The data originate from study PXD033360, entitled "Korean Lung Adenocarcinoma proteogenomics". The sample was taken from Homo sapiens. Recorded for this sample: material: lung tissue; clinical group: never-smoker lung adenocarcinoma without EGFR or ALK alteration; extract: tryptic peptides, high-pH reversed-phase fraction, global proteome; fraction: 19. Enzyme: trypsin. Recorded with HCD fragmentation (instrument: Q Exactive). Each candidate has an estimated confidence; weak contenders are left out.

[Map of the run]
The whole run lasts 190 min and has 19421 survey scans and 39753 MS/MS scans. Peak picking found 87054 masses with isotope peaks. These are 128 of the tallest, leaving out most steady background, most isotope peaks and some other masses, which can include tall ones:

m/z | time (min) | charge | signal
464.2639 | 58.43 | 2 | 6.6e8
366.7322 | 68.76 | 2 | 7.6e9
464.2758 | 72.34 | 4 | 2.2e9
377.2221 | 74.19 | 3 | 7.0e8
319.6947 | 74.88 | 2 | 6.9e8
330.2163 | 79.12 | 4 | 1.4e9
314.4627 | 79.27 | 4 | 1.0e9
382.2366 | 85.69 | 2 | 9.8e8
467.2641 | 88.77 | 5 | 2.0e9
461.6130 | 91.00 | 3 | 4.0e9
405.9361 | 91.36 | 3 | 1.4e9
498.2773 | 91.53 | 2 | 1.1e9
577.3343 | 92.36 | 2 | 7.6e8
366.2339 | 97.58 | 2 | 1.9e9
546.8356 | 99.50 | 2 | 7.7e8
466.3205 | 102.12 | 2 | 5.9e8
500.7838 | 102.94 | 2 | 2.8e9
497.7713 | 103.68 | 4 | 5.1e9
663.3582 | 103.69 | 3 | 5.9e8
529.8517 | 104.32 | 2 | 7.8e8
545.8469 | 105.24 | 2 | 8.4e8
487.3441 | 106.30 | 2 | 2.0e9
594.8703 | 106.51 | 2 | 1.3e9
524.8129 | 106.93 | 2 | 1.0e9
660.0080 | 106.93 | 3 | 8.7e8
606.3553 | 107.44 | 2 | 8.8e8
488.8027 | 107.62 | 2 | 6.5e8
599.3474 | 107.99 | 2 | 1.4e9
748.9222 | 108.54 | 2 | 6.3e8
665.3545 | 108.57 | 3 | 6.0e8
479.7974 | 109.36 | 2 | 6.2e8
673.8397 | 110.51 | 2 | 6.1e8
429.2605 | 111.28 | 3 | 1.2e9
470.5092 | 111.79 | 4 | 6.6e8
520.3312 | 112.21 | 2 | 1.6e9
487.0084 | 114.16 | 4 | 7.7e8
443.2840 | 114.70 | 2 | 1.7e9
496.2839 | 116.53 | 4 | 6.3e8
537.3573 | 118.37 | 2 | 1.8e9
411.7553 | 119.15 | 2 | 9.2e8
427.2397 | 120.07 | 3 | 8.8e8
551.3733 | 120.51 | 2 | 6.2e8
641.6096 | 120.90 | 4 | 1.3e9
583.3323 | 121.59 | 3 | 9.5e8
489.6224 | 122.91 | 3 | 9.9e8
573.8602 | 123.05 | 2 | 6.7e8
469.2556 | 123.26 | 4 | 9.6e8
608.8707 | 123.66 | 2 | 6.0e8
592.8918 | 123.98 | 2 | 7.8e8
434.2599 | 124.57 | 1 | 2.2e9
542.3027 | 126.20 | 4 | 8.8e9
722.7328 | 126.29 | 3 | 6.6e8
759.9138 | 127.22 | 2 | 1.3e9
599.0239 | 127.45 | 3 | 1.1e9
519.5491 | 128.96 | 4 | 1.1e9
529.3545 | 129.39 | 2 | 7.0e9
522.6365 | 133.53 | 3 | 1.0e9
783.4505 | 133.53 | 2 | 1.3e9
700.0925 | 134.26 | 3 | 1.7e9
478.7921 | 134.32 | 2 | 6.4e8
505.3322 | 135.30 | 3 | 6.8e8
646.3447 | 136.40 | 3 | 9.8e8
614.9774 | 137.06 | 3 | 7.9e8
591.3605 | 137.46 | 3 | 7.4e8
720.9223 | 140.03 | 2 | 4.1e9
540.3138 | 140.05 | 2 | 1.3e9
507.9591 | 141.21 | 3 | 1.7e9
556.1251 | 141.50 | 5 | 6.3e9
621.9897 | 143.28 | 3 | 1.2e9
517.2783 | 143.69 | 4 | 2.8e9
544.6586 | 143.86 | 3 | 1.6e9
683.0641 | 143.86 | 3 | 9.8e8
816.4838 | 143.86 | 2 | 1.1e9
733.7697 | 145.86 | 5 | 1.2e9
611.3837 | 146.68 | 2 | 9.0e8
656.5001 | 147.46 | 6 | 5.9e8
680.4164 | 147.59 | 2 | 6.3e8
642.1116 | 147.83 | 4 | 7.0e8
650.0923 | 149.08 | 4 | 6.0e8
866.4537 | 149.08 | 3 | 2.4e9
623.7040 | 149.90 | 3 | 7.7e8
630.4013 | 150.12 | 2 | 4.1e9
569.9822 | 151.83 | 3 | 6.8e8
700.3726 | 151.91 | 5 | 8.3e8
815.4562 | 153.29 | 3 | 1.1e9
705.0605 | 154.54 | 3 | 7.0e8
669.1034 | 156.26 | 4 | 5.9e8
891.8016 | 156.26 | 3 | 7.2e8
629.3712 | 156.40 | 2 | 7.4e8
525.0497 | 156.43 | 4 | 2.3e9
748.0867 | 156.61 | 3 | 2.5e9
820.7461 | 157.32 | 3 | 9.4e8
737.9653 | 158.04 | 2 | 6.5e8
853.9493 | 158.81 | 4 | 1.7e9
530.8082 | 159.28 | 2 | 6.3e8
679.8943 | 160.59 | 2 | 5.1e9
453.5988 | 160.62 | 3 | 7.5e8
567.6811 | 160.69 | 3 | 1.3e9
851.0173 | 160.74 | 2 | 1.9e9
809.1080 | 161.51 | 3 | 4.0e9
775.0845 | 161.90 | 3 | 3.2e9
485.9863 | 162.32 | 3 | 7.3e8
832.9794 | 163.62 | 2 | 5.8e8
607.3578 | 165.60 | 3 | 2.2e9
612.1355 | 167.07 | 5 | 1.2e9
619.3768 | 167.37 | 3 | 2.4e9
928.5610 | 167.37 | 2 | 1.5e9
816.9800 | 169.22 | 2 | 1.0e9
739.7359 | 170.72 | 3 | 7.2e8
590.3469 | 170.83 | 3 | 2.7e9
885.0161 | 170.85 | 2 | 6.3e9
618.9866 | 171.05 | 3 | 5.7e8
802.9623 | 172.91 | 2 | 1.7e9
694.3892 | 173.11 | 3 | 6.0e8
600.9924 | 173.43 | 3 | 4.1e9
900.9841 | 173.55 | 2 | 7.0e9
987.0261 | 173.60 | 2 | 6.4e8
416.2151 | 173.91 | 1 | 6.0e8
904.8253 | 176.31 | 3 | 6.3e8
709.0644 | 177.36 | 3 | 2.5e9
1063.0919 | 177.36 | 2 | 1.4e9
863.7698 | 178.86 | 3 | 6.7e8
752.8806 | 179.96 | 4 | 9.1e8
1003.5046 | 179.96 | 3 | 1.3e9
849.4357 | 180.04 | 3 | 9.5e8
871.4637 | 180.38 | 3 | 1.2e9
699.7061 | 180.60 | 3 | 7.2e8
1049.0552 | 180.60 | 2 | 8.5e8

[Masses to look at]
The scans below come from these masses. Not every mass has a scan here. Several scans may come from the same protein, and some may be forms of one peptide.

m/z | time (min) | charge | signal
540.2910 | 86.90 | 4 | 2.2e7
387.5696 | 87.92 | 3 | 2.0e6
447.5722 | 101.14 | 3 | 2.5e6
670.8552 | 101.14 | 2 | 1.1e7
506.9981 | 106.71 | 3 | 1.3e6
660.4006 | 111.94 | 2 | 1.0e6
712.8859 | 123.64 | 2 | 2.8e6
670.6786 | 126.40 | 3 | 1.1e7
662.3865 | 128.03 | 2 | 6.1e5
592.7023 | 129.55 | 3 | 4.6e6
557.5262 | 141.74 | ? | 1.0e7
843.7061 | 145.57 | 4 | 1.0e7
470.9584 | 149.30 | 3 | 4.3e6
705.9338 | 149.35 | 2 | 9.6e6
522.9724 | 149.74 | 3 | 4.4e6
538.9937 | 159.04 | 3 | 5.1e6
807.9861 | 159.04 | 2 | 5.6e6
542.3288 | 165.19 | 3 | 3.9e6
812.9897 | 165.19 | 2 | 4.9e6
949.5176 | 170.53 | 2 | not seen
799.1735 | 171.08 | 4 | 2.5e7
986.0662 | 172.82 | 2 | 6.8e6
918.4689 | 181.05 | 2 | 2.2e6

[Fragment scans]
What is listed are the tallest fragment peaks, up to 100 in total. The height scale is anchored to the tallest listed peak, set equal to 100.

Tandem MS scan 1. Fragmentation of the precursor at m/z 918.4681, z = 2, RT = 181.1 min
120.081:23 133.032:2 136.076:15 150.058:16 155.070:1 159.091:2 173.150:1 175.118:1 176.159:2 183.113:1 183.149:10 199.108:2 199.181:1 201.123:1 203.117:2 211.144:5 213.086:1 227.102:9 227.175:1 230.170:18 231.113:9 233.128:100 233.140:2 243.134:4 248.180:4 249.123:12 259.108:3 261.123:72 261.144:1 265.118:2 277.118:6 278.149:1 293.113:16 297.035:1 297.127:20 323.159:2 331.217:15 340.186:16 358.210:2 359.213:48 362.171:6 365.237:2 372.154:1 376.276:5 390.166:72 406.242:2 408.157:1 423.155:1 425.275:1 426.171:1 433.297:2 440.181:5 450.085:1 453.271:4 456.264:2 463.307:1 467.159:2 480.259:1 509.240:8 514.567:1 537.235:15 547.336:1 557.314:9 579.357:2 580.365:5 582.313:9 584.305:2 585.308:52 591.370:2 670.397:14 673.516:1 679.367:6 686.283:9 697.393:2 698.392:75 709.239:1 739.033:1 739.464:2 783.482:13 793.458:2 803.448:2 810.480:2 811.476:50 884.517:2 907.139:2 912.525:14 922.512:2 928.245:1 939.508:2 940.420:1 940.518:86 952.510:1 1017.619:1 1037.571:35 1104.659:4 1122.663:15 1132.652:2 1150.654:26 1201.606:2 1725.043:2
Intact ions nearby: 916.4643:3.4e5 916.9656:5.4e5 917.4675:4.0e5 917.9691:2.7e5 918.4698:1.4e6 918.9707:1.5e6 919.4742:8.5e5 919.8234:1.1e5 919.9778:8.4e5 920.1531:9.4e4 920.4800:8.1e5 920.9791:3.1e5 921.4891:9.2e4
Rank 1: (tmt)-EPELLEPIPYEFM
ID confidence: 99%
Interpreted peaks:
* 150.058 = y(1)
* 297.127 = y(2)
* 426.171 = y(3)
* 686.283 = y(5)
* 359.213 = b(1)
* 456.264 = b(2)
* 585.308 = b(3)
* 698.392 = b(4)
* 811.476 = b(5)
* 940.518 = b(6)
* 1037.571 = b(7)
* 1150.654 = b(8)
* 408.157 = y(3)-H2O
* 793.458 = b(5)-H2O
* 922.512 = b(6)-H2O
* 1132.652 = b(8)-H2O
* 331.217 = a(1)
* 557.314 = a(3)
* 670.397 = a(4)
* 783.482 = a(5)
* 912.525 = a(6)
* 1122.663 = a(8)
* 183.149 = internal PI-CO
* 199.108 = internal PE-CO
* 199.181 = internal LL-CO
* 211.144 = internal PI
* 227.102 = internal PE
* 227.175 = internal LL
* 233.128 = internal PY-CO
* 243.134 = internal EL
* 249.123 = internal EF-CO
* 259.108 = internal EF-H2O
* 261.123 = internal PY
* 265.118 = internal YE-CO
* 277.118 = internal EF
* 293.113 = internal YE
* 340.186 = internal PEL
* 372.154 = internal PYE-H2O
* 390.166 = internal PYE
* 440.181 = internal YEF
* 453.271 = internal PELL
* 537.235 = internal PYEF
* 582.313 = internal PELLE
* 679.367 = internal PELLEP
* 120.081 = Imm-F
* 136.076 = Imm-Y
* 230.170 = tag ion

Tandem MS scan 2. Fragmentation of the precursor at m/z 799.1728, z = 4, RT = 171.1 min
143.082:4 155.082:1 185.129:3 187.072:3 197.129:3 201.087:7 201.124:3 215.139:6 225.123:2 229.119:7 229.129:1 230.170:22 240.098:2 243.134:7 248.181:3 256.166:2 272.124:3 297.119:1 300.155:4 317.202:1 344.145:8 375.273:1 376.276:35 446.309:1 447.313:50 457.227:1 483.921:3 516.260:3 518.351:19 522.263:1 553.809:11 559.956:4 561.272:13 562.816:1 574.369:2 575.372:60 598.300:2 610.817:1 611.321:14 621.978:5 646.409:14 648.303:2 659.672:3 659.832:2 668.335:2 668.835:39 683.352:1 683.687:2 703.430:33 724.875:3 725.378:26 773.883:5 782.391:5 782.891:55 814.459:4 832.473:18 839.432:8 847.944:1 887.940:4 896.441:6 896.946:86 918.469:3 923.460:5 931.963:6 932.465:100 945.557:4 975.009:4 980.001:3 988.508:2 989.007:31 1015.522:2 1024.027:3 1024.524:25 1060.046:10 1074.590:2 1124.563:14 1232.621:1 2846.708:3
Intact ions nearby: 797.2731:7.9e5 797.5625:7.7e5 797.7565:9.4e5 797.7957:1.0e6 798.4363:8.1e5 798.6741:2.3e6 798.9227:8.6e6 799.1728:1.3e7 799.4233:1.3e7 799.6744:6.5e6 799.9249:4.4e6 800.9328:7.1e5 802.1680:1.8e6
Rank 1: (tmt)-SEDSTK(tmt)DDIDLDALAAEIEGAGAAK(tmt) selected as M+1
ID confidence: 99%
Interpreted peaks:
* 376.276 = y(1)
* 447.313 = y(2)
* 518.351 = y(3)
* 575.372 = y(4)
* 646.409 = y(5)
* 703.430 = y(6)
* 832.473 = y(7)
* 945.557 = y(8)
* 1074.590 = y(9)
* 317.202 = b(1)
* 561.272 = b(3)
* 648.303 = b(4)
* 553.809 = b(6)++
* 611.321 = b(7)++
* 668.835 = b(8)++
* 725.378 = b(9)++
* 782.891 = b(10)++
* 839.432 = b(11)++
* 896.946 = b(12)++
* 932.465 = b(13)++
* 989.007 = b(14)++
* 1024.524 = b(15)++
* 1060.046 = b(16)++
* 1124.563 = b(17)++
* 814.459 = y(7)-H2O
* 659.832 = b(8)-H2O++
* 773.883 = b(10)-H2O++
* 887.940 = b(12)-H2O++
* 923.460 = b(13)-H2O++
* 980.001 = b(14)-H2O++
* 1015.522 = b(15)-H2O++
* 143.082 = internal AA
* 185.129 = internal AL
* 187.072 = internal DA
* 201.087 = internal AE
* 201.124 = internal DI-CO
* 215.139 = internal EI-CO
* 225.123 = internal EI-H2O
* 229.119 = internal DI
* 243.134 = internal EI
* 256.166 = internal ALA
* 272.124 = internal AAE
* 300.155 = internal LDA
* 344.145 = internal DDI
* 457.227 = internal DIDL
* 230.170 = tag ion

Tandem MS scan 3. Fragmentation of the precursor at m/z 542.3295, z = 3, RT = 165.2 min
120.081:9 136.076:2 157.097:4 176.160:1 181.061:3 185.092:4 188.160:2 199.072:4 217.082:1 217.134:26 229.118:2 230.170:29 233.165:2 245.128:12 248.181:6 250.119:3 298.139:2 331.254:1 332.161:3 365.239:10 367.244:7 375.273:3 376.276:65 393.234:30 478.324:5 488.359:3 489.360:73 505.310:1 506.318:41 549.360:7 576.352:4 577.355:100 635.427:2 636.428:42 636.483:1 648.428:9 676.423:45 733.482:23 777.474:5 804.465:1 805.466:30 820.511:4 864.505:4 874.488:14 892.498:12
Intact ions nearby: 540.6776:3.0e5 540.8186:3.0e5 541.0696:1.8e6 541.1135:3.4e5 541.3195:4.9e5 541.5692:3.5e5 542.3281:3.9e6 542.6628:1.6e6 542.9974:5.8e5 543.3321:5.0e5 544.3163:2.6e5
Rank 1: (tmt)-YLAVESPFLK(tmt)
ID confidence: 99%
Interpreted peaks:
* 376.276 = y(1)
* 489.360 = y(2)
* 636.428 = y(3)
* 733.482 = y(4)
* 367.244 = y(4)++
* 820.511 = y(5)
* 393.234 = b(1)
* 506.318 = b(2)
* 577.355 = b(3)
* 676.423 = b(4)
* 805.466 = b(5)
* 892.498 = b(6)
* 874.488 = b(6)-H2O
* 365.239 = a(1)
* 478.324 = a(2)
* 549.360 = a(3)
* 648.428 = a(4)
* 777.474 = a(5)
* 864.505 = a(6)
* 157.097 = internal SP-CO
* 185.092 = internal SP
* 199.072 = internal ES-H2O
* 217.082 = internal ES
* 217.134 = internal PF-CO
* 229.118 = internal VE
* 245.128 = internal PF
* 332.161 = internal SPF
* 120.081 = Imm-F
* 136.076 = Imm-Y
* 230.170 = tag ion

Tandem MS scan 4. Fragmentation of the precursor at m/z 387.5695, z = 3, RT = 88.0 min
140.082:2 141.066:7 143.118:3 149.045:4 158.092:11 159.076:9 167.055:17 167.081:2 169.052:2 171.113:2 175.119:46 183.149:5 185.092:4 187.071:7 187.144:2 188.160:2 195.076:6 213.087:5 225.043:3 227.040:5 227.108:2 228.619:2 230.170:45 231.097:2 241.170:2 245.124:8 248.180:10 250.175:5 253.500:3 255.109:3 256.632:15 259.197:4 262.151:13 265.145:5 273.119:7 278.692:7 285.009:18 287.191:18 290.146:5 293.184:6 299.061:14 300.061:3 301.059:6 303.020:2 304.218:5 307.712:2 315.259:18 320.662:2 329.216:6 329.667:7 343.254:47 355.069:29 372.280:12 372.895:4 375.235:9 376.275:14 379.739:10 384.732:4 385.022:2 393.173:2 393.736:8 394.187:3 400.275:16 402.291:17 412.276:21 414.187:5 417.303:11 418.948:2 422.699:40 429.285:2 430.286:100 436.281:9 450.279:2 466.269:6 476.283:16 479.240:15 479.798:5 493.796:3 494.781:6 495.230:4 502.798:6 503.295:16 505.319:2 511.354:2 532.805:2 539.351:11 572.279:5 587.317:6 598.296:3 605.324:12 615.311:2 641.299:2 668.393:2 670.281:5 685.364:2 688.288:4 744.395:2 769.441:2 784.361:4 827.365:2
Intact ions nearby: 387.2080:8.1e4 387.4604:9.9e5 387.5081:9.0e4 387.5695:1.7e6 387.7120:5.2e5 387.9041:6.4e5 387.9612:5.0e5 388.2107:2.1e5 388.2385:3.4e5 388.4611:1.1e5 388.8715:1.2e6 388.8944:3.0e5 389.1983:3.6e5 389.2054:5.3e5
Rank 1: (tmt)-GLRETLSR
ID confidence: 99%
Interpreted peaks:
* 175.119 = y(1)
* 262.151 = y(2)
* 375.235 = y(3)
* 476.283 = y(4)
* 605.324 = y(5)
* 287.191 = b(1)
* 400.275 = b(2)
* 278.692 = b(3)++
* 393.736 = b(5)++
* 450.279 = b(6)++
* 493.796 = b(7)++
* 158.092 = y(1)-NH3
* 245.124 = y(2)-NH3
* 587.317 = y(5)-H2O
* 744.395 = y(6)-NH3
* 539.351 = b(3)-NH3
* 668.393 = b(4)-NH3
* 769.441 = b(5)-NH3
* 384.732 = b(5)-H2O++
* 259.197 = a(1)
* 372.280 = a(2)
* 230.170 = tag ion

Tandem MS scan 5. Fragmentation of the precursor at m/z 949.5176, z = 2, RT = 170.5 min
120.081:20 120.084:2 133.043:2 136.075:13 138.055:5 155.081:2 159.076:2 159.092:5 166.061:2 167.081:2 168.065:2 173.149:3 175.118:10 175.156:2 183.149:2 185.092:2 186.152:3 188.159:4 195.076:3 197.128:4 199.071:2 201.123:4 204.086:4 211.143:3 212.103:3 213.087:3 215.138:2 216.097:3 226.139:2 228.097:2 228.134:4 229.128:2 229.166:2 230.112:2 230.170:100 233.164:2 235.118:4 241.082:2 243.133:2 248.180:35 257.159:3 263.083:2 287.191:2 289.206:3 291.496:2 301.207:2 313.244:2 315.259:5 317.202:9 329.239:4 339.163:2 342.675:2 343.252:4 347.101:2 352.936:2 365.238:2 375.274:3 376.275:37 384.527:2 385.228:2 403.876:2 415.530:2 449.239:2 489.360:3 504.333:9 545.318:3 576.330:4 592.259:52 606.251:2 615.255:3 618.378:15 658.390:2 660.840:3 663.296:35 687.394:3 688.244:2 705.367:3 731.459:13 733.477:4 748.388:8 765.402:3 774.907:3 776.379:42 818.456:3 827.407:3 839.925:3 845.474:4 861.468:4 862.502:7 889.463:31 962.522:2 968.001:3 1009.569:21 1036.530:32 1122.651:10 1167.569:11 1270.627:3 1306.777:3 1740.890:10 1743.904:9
Rank 1: (tmt)-SC(cam)DALLFMLNQK(tmt)
ID confidence: 99%
Interpreted peaks:
* 376.275 = y(1)
* 504.333 = y(2)
* 618.378 = y(3)
* 731.459 = y(4)
* 862.502 = y(5)
* 1009.569 = y(6)
* 1122.651 = y(7)
* 1306.777 = y(9)
* 317.202 = b(1)
* 592.259 = b(3)
* 663.296 = b(4)
* 776.379 = b(5)
* 889.463 = b(6)
* 1036.530 = b(7)
* 1167.569 = b(8)
* 845.474 = y(5)-NH3
* 289.206 = a(1)
* 449.239 = a(2)
* 748.388 = a(5)
* 861.468 = a(6)
* 228.134 = internal LN
* 347.101 = internal C(cam)DA
* 120.081 = Imm-F
* 133.043 = Imm-C(cam)
* 230.170 = tag ion

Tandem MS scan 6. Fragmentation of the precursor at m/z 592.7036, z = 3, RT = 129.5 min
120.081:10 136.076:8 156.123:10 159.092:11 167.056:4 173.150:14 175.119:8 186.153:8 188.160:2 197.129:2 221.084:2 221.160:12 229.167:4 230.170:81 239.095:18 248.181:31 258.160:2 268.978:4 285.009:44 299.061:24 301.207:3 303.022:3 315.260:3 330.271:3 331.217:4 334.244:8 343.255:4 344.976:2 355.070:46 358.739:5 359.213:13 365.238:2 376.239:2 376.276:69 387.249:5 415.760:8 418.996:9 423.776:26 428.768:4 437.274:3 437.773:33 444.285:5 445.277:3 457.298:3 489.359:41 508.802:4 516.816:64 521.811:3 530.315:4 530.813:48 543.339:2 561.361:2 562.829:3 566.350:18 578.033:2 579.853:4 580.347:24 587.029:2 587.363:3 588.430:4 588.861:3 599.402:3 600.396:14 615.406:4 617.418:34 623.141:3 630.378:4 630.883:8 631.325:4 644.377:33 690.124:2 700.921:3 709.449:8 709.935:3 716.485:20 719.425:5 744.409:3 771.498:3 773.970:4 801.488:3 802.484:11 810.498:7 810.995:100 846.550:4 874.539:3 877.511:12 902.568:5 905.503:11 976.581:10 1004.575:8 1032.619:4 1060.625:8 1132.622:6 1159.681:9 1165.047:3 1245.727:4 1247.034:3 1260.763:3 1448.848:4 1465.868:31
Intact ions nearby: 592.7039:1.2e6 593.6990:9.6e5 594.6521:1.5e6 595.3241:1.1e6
Rank 1: (tmt)-EK(tmt)GTWVQLK(tmt)
ID confidence: 99%
Interpreted peaks:
* 376.276 = y(1)
* 489.359 = y(2)
* 617.418 = y(3)
* 716.485 = y(4)
* 902.568 = y(5)
* 709.449 = y(8)++
* 359.213 = b(1)
* 358.739 = b(2)++
* 387.249 = b(3)++
* 874.539 = b(4)
* 437.773 = b(4)++
* 1060.625 = b(5)
* 530.813 = b(5)++
* 1159.681 = b(6)
* 580.347 = b(6)++
* 644.377 = b(7)++
* 700.921 = b(8)++
* 600.396 = y(3)-NH3
* 428.768 = b(4)-H2O++
* 521.811 = b(5)-H2O++
* 331.217 = a(1)
* 846.550 = a(4)
* 1032.619 = a(5)
* 587.029 = prec-NH3+++
* 159.092 = Imm-W
* 230.170 = tag ion
* 587.363 = prec-NH3+++ 13C

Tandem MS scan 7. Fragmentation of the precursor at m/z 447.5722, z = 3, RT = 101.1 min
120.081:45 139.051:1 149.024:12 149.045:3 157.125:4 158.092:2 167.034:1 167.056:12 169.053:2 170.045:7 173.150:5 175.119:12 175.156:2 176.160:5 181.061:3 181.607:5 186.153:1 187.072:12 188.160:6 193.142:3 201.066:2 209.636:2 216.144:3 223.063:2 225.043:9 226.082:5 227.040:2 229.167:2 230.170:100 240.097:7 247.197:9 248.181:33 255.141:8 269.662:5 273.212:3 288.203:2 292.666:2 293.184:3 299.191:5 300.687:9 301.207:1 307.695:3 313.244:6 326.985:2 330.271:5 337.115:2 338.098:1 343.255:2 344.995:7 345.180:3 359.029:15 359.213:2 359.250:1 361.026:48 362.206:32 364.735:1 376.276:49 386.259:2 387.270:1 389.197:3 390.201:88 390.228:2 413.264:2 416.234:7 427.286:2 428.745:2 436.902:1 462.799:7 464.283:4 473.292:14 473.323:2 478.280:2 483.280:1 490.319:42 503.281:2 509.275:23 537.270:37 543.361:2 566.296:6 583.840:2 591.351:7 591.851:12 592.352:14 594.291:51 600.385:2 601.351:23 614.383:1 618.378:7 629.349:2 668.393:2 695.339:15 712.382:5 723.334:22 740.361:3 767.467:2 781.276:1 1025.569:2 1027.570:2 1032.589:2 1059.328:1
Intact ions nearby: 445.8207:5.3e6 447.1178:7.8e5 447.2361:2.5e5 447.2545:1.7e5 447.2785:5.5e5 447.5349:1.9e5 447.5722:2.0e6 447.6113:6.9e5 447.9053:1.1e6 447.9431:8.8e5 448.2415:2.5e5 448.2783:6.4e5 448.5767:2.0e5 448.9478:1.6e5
Rank 1: (tmt)-C(cam)FGEQNK(tmt)
ID confidence: 98%
Interpreted peaks:
* 376.276 = y(1)
* 490.319 = y(2)
* 618.378 = y(3)
* 390.201 = b(1)
* 537.270 = b(2)
* 594.291 = b(3)
* 723.334 = b(4)
* 359.250 = y(1)-NH3
* 473.292 = y(2)-NH3
* 601.351 = y(3)-NH3
* 362.206 = a(1)
* 509.275 = a(2)
* 566.296 = a(3)
* 695.339 = a(4)
* 187.072 = internal GE
* 120.081 = Imm-F
* 230.170 = tag ion

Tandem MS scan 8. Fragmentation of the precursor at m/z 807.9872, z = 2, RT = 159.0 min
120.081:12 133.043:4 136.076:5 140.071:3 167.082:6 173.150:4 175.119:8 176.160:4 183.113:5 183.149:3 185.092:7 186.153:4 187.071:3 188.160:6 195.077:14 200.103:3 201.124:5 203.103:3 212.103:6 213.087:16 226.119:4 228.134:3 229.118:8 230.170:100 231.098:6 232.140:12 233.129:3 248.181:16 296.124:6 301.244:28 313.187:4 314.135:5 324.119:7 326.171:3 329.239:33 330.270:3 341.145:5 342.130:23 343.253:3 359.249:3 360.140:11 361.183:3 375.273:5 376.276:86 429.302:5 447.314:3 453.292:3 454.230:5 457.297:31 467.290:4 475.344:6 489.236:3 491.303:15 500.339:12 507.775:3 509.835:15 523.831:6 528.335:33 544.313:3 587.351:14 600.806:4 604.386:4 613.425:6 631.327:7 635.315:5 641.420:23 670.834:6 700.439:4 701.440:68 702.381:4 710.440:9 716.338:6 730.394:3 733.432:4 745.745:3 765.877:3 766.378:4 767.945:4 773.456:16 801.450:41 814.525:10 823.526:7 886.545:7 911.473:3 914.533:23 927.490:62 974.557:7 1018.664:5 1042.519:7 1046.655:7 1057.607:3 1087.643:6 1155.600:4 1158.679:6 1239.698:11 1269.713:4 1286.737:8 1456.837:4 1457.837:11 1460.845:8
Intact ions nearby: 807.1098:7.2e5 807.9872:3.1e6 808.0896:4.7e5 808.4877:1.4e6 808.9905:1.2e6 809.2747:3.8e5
Rank 1: (tmt)-VQALC(cam)LPLDK(tmt)
ID confidence: 99%
Interpreted peaks:
* 376.276 = y(1)
* 491.303 = y(2)
* 604.386 = y(3)
* 701.440 = y(4)
* 814.525 = y(5)
* 974.557 = y(6)
* 1087.643 = y(7)
* 1158.679 = y(8)
* 1286.737 = y(9)
* 329.239 = b(1)
* 457.297 = b(2)
* 528.335 = b(3)
* 641.420 = b(4)
* 801.450 = b(5)
* 914.533 = b(6)
* 1239.698 = b(9)
* 359.249 = y(1)-NH3
* 1269.713 = y(9)-NH3
* 301.244 = a(1)
* 429.302 = a(2)
* 500.339 = a(3)
* 613.425 = a(4)
* 773.456 = a(5)
* 200.103 = internal QA
* 201.124 = internal LD-CO
* 229.118 = internal LD
* 313.187 = internal QAL
* 326.171 = internal PLD
* 133.043 = Imm-C(cam)
* 230.170 = tag ion

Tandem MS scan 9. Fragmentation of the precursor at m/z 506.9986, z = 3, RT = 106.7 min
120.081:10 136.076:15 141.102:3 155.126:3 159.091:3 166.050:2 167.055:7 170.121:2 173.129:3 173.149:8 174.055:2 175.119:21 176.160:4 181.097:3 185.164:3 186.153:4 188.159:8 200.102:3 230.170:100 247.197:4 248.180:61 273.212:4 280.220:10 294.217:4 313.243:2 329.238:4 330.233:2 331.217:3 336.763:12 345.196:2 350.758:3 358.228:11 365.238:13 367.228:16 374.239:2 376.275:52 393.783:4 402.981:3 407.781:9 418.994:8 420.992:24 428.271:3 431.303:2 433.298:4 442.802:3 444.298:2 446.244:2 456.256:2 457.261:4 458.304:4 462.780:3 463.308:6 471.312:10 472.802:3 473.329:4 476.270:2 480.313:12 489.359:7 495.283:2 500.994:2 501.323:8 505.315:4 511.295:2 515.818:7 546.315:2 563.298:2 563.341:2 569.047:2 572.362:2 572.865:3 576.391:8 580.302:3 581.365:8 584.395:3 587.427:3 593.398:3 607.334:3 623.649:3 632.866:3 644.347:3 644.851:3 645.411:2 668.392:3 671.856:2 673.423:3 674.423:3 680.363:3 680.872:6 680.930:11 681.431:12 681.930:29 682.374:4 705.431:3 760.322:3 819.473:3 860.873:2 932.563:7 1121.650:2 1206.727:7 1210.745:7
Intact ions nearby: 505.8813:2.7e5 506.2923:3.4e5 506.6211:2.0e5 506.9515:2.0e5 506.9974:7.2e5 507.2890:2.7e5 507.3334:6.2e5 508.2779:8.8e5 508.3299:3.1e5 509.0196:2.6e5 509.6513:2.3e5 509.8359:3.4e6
Rank 1: (tmt)-K(tmt)LNESLK(tmt)
ID confidence: 85%
Alternative assignments: (tmt)-K(tmt)LNEISK(tmt), probability 10%
Interpreted peaks, assuming the first:
* 376.275 = y(1)
* 489.359 = y(2)
* 576.391 = y(3)
* 705.431 = y(4)
* 819.473 = y(5)
* 932.563 = y(6)
* 587.427 = b(1)
* 294.217 = b(1)++
* 350.758 = b(2)++
* 407.781 = b(3)++
* 515.818 = b(5)++
* 572.362 = b(6)++
* 500.994 = prec-H2O+++
* 501.323 = prec-NH3+++
* 230.170 = tag ion
* 572.865 = b(6)++ 13C

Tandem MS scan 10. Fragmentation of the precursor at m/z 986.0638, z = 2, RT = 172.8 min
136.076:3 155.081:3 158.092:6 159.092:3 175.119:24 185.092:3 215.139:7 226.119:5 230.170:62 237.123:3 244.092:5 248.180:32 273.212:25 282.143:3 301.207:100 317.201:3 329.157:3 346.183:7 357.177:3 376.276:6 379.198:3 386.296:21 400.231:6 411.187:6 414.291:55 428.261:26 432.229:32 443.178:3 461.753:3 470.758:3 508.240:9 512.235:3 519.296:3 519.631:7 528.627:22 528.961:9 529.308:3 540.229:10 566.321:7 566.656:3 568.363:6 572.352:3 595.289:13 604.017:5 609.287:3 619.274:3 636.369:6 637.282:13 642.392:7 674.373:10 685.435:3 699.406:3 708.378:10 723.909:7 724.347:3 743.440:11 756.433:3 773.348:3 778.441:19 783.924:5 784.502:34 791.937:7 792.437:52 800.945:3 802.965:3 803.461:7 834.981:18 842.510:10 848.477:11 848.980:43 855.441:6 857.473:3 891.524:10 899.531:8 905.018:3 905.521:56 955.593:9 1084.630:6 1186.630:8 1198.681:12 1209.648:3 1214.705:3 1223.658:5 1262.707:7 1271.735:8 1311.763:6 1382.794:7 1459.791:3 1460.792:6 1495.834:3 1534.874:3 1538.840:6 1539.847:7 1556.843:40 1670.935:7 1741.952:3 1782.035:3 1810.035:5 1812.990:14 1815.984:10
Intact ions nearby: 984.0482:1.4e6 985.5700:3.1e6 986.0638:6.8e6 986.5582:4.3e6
Rank 1: (tmt)-ALPGMGTTIDVILINGR selected as M+1
ID confidence: 90%
Interpreted peaks:
* 175.119 = y(1)
* 346.183 = y(3)
* 572.352 = y(5)
* 685.435 = y(6)
* 784.502 = y(7)
* 899.531 = y(8)
* 1214.705 = y(11)
* 1271.735 = y(12)
* 636.369 = y(12)++
* 1459.791 = y(14)
* 1556.843 = y(15)
* 301.207 = b(1)
* 414.291 = b(2)
* 568.363 = b(4)
* 699.406 = b(5)
* 756.433 = b(6)
* 857.473 = b(7)
* 1186.630 = b(10)
* 158.092 = y(1)-NH3
* 329.157 = y(3)-NH3
* 1538.840 = y(15)-H2O
* 273.212 = a(1)
* 386.296 = a(2)
* 230.170 = tag ion
* 1460.792 = y(14) 13C
* 1539.847 = y(15)-H2O 13C

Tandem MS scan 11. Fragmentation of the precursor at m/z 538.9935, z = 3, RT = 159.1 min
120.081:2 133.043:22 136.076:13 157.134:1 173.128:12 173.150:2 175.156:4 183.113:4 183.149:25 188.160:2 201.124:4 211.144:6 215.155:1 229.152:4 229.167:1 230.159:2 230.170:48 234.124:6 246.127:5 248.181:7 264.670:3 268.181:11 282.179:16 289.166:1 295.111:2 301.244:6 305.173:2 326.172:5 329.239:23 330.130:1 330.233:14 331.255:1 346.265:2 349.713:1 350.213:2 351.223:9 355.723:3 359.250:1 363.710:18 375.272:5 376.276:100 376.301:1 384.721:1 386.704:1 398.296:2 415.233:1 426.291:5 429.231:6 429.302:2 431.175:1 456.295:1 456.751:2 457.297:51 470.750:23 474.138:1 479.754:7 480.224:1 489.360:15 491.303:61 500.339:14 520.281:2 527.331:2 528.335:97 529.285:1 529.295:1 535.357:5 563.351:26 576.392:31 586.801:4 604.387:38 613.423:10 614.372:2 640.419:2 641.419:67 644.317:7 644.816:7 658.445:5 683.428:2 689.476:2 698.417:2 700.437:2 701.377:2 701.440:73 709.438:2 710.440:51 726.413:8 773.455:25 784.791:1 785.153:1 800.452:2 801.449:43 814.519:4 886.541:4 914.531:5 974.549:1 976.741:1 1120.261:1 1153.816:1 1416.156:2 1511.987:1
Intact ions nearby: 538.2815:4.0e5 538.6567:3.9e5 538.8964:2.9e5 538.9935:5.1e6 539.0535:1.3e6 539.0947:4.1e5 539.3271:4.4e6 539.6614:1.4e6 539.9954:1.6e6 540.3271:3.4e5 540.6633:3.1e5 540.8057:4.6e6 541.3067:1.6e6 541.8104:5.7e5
The same neutral mass as scan 8, in a different charge state and at about the same time. Shared peaks include that scan's b(5), b(6), y(1), y(2), y(3), y(4), y(5) and y(6).
Rank 1: (tmt)-VQALC(cam)LPLDK(tmt)
ID confidence: 99%
Interpreted peaks:
* 376.276 = y(1)
* 491.303 = y(2)
* 604.387 = y(3)
* 701.440 = y(4)
* 351.223 = y(4)++
* 814.519 = y(5)
* 974.549 = y(6)
* 329.239 = b(1)
* 457.297 = b(2)
* 528.335 = b(3)
* 641.419 = b(4)
* 801.449 = b(5)
* 914.531 = b(6)
* 359.250 = y(1)-NH3
* 683.428 = y(4)-H2O
* 301.244 = a(1)
* 429.302 = a(2)
* 500.339 = a(3)
* 613.423 = a(4)
* 773.455 = a(5)
* 886.541 = a(6)
* 183.149 = internal LP-CO
* 211.144 = internal LP
* 326.172 = internal PLD
* 133.043 = Imm-C(cam)
* 230.170 = tag ion

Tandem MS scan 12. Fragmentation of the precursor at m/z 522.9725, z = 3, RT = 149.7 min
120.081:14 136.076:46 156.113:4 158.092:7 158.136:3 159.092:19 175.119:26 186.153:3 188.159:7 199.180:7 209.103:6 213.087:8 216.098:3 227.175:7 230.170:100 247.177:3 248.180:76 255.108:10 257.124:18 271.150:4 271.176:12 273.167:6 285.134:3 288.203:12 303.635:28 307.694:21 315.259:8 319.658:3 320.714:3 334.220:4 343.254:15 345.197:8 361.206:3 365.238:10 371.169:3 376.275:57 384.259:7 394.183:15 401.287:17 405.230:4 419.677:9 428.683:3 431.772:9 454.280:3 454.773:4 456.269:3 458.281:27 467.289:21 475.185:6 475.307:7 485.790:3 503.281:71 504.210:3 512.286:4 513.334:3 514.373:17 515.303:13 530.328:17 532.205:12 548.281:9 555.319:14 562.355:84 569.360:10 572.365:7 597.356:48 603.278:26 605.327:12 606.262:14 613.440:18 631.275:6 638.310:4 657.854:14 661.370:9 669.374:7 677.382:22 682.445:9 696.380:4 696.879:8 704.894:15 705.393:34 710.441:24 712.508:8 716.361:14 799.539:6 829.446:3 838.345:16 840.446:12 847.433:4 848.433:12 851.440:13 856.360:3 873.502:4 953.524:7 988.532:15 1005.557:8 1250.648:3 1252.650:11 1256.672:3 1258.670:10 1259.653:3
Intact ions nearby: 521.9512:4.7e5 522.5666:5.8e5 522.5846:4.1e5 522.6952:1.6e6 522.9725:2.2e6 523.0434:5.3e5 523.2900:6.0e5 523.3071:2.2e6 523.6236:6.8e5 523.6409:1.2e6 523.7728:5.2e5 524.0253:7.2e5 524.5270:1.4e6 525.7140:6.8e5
Rank 1: (tmt)-IDRLYDWK(tmt)
ID confidence: 99%
Interpreted peaks:
* 376.275 = y(1)
* 562.355 = y(2)
* 677.382 = y(3)
* 840.446 = y(4)
* 953.524 = y(5)
* 555.319 = y(6)++
* 343.254 = b(1)
* 458.281 = b(2)
* 307.694 = b(3)++
* 1005.557 = b(6)
* 503.281 = b(6)++
* 273.167 = y(2)-NH3++
* 597.356 = b(3)-NH3
* 710.441 = b(4)-NH3
* 873.502 = b(5)-NH3
* 988.532 = b(6)-NH3
* 315.259 = a(1)
* 548.281 = internal DRLY
* 136.076 = Imm-Y
* 159.092 = Imm-W
* 230.170 = tag ion

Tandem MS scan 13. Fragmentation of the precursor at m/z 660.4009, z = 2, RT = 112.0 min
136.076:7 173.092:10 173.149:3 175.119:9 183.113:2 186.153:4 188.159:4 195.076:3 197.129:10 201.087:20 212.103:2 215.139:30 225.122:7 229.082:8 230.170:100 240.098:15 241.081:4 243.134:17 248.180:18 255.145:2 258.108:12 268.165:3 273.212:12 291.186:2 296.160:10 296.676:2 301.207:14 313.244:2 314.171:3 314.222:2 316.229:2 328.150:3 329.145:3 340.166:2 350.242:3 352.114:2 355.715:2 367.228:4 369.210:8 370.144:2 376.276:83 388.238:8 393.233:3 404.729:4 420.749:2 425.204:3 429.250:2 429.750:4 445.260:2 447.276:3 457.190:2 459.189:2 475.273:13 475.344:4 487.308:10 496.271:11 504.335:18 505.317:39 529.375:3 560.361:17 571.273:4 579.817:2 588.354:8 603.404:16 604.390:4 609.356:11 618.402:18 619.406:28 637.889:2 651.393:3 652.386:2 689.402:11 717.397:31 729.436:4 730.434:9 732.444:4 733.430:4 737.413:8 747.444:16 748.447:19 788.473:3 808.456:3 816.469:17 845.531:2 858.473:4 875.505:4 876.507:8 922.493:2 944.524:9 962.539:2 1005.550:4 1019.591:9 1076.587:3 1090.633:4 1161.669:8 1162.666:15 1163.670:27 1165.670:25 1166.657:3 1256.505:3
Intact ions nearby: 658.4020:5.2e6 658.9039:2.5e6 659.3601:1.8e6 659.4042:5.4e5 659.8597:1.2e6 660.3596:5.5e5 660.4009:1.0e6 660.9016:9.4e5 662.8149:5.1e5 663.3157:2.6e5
Rank 1: (tmt)-ASSLEVQK(tmt)
ID confidence: 99%
Interpreted peaks:
* 376.276 = y(1)
* 504.335 = y(2)
* 603.404 = y(3)
* 732.444 = y(4)
* 845.531 = y(5)
* 1019.591 = y(7)
* 301.207 = b(1)
* 388.238 = b(2)
* 475.273 = b(3)
* 588.354 = b(4)
* 717.397 = b(5)
* 816.469 = b(6)
* 944.524 = b(7)
* 487.308 = y(2)-NH3
* 273.212 = a(1)
* 447.276 = a(3)
* 560.361 = a(4)
* 689.402 = a(5)
* 788.473 = a(6)
* 651.393 = prec-H2O++
* 230.170 = tag ion

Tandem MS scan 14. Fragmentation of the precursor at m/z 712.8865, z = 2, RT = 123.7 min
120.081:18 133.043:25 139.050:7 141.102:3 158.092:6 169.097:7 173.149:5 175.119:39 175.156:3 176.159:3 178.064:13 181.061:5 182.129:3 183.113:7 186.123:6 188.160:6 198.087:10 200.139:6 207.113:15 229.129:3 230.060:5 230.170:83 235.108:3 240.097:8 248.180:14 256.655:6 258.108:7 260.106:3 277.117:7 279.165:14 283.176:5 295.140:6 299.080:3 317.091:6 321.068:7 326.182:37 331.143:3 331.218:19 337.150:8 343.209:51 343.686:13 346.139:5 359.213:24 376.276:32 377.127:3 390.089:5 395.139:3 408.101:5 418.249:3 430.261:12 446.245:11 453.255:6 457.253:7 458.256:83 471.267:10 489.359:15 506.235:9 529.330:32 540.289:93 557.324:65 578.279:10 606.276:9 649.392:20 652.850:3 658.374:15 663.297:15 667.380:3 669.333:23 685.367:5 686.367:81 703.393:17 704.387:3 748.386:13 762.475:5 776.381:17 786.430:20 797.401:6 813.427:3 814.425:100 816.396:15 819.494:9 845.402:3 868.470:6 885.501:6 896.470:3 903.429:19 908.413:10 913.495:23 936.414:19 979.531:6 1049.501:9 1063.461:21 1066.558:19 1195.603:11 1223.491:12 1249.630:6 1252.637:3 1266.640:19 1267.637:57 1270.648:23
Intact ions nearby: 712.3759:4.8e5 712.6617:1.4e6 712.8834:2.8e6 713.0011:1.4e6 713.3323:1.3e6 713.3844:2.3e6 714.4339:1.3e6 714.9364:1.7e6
Rank 1: (tmt)-ESC(cam)GLC(cam)LK(tmt)
ID confidence: 99%
Interpreted peaks:
* 376.276 = y(1)
* 489.359 = y(2)
* 649.392 = y(3)
* 762.475 = y(4)
* 819.494 = y(5)
* 979.531 = y(6)
* 1066.558 = y(7)
* 359.213 = b(1)
* 446.245 = b(2)
* 606.276 = b(3)
* 663.297 = b(4)
* 776.381 = b(5)
* 936.414 = b(6)
* 1049.501 = b(7)
* 331.218 = a(1)
* 418.249 = a(2)
* 578.279 = a(3)
* 748.386 = a(5)
* 908.413 = a(6)
* 133.043 = Imm-C(cam)
* 230.170 = tag ion

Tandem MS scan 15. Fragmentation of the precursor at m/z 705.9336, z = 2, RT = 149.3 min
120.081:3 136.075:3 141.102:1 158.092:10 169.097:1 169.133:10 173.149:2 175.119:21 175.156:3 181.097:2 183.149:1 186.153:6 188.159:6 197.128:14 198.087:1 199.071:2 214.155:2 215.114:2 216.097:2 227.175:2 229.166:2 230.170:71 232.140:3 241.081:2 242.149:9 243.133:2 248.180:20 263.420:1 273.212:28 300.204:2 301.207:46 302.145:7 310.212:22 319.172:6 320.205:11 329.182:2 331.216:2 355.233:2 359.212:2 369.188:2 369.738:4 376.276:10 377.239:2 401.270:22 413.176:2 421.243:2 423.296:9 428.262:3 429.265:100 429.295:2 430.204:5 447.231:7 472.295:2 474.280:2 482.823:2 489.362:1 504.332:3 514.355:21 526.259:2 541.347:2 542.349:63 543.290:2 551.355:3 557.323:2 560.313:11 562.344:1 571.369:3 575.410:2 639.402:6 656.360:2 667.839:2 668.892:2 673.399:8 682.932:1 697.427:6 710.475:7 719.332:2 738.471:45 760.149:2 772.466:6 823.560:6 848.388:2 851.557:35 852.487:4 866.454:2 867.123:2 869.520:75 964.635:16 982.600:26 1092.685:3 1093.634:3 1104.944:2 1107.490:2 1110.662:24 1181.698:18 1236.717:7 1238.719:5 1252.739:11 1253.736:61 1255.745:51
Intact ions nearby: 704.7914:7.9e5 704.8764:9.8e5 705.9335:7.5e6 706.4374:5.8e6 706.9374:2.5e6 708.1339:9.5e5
Rank 1: (tmt)-AQLPVLLQSGR
ID confidence: 99%
Interpreted peaks:
* 175.119 = y(1)
* 232.140 = y(2)
* 319.172 = y(3)
* 447.231 = y(4)
* 560.313 = y(5)
* 673.399 = y(6)
* 772.466 = y(7)
* 869.520 = y(8)
* 982.600 = y(9)
* 1110.662 = y(10)
* 301.207 = b(1)
* 429.265 = b(2)
* 542.349 = b(3)
* 639.402 = b(4)
* 738.471 = b(5)
* 851.557 = b(6)
* 964.635 = b(7)
* 158.092 = y(1)-NH3
* 215.114 = y(2)-NH3
* 302.145 = y(3)-NH3
* 430.204 = y(4)-NH3
* 543.290 = y(5)-NH3
* 852.487 = y(8)-NH3
* 1093.634 = y(10)-NH3
* 273.212 = a(1)
* 401.270 = a(2)
* 514.355 = a(3)
* 710.475 = a(5)
* 823.560 = a(6)
* 697.427 = prec-NH3++
* 169.133 = internal PV-CO
* 197.128 = internal PV
* 198.087 = internal QS-H2O
* 214.155 = internal QL-CO
* 216.097 = internal QS
* 227.175 = internal LL
* 242.149 = internal QL
* 310.212 = internal LPV
* 329.182 = internal LQS
* 355.233 = internal LLQ
* 423.296 = internal LPVL
* 551.355 = internal PVLLQ
* 230.170 = tag ion

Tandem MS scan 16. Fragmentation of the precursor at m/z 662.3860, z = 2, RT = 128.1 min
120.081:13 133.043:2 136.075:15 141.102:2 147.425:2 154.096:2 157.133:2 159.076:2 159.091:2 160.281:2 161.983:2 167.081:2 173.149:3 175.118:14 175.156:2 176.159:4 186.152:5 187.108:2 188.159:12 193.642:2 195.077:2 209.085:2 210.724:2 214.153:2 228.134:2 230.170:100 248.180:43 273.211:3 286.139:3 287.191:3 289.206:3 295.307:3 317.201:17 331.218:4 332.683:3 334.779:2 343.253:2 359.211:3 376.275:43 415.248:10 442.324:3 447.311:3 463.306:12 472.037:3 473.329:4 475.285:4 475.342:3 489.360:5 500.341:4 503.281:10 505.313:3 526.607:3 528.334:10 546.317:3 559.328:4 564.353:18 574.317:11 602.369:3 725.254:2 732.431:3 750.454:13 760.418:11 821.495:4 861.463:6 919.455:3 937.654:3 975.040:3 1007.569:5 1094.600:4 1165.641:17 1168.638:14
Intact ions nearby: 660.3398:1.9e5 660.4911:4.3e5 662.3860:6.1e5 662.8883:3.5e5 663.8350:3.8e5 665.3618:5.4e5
Rank 1: (tmt)-SWASVTSK(tmt)
ID confidence: 98%
Interpreted peaks:
* 376.275 = y(1)
* 463.306 = y(2)
* 564.353 = y(3)
* 750.454 = y(5)
* 821.495 = y(6)
* 1007.569 = y(7)
* 317.201 = b(1)
* 503.281 = b(2)
* 574.317 = b(3)
* 760.418 = b(5)
* 861.463 = b(6)
* 289.206 = a(1)
* 475.285 = a(2)
* 546.317 = a(3)
* 159.091 = Imm-W
* 230.170 = tag ion

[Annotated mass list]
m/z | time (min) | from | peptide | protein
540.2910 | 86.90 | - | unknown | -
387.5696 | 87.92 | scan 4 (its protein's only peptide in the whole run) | (tmt)-GLRETLSR | SERPINA10 (rests on one peptide)
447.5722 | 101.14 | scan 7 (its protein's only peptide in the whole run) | (tmt)-C(cam)FGEQNK(tmt) | AIMP2 (rests on one peptide)
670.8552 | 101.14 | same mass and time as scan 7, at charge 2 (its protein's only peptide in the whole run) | (tmt)-C(cam)FGEQNK(tmt) | AIMP2 (rests on one peptide)
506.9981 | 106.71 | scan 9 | (tmt)-K(tmt)LNESLK(tmt) | CIP2A
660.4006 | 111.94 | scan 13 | (tmt)-ASSLEVQK(tmt) | CIP2A
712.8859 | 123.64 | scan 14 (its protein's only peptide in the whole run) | (tmt)-ESC(cam)GLC(cam)LK(tmt) | PLXNA1 (or a close relative) (rests on one peptide)
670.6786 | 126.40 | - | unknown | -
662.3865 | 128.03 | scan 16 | (tmt)-SWASVTSK(tmt) | G3BP1 (or a close relative)
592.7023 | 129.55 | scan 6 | (tmt)-EK(tmt)GTWVQLK(tmt) | RPL21
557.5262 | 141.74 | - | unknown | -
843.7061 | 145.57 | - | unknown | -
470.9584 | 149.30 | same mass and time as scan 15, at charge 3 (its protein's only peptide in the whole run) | (tmt)-AQLPVLLQSGR | COL21A1 (rests on one peptide)
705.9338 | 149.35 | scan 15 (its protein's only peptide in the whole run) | (tmt)-AQLPVLLQSGR | COL21A1 (rests on one peptide)
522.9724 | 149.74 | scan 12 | (tmt)-IDRLYDWK(tmt) | EIF5B
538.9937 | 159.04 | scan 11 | (tmt)-VQALC(cam)LPLDK(tmt) | PLVAP
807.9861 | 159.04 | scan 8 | (tmt)-VQALC(cam)LPLDK(tmt) | PLVAP
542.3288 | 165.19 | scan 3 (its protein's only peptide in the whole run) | (tmt)-YLAVESPFLK(tmt) | CPT1A (rests on one peptide)
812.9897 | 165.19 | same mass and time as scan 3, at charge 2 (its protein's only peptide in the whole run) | (tmt)-YLAVESPFLK(tmt) | CPT1A (rests on one peptide)
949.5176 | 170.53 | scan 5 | (tmt)-SC(cam)DALLFMLNQK(tmt) | PLVAP
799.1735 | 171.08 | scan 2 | (tmt)-SEDSTK(tmt)DDIDLDALAAEIEGAGAAK(tmt) selected as M+1 | EIF5B
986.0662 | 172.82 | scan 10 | (tmt)-ALPGMGTTIDVILINGR selected as M+1 | EIF5B
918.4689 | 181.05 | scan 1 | (tmt)-EPELLEPIPYEFM | RPL21

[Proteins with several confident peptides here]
- Scans 1 and 6: 2 peptides of Large ribosomal subunit protein eL21 (RPL21, P46778). These scans cover residues 121-129 and 147-159 of its 160 residues.
- Scans 2, 10 and 12: 3 peptides of Eukaryotic translation initiation factor 5B (EIF5B, O60841). These scans cover residues 9-33, 758-765 and 865-881 of its 1220 residues.
- Scans 5, 8 and 11: 2 peptides of Plasmalemma vesicle-associated protein (PLVAP, Q9BX97). These scans cover residues 153-164 and 221-230 of its 442 residues.
- Scans 9 and 13: 2 peptides of Protein CIP2A (CIP2A, Q8TCG1). These scans cover residues 764-770 and 850-857 of its 905 residues.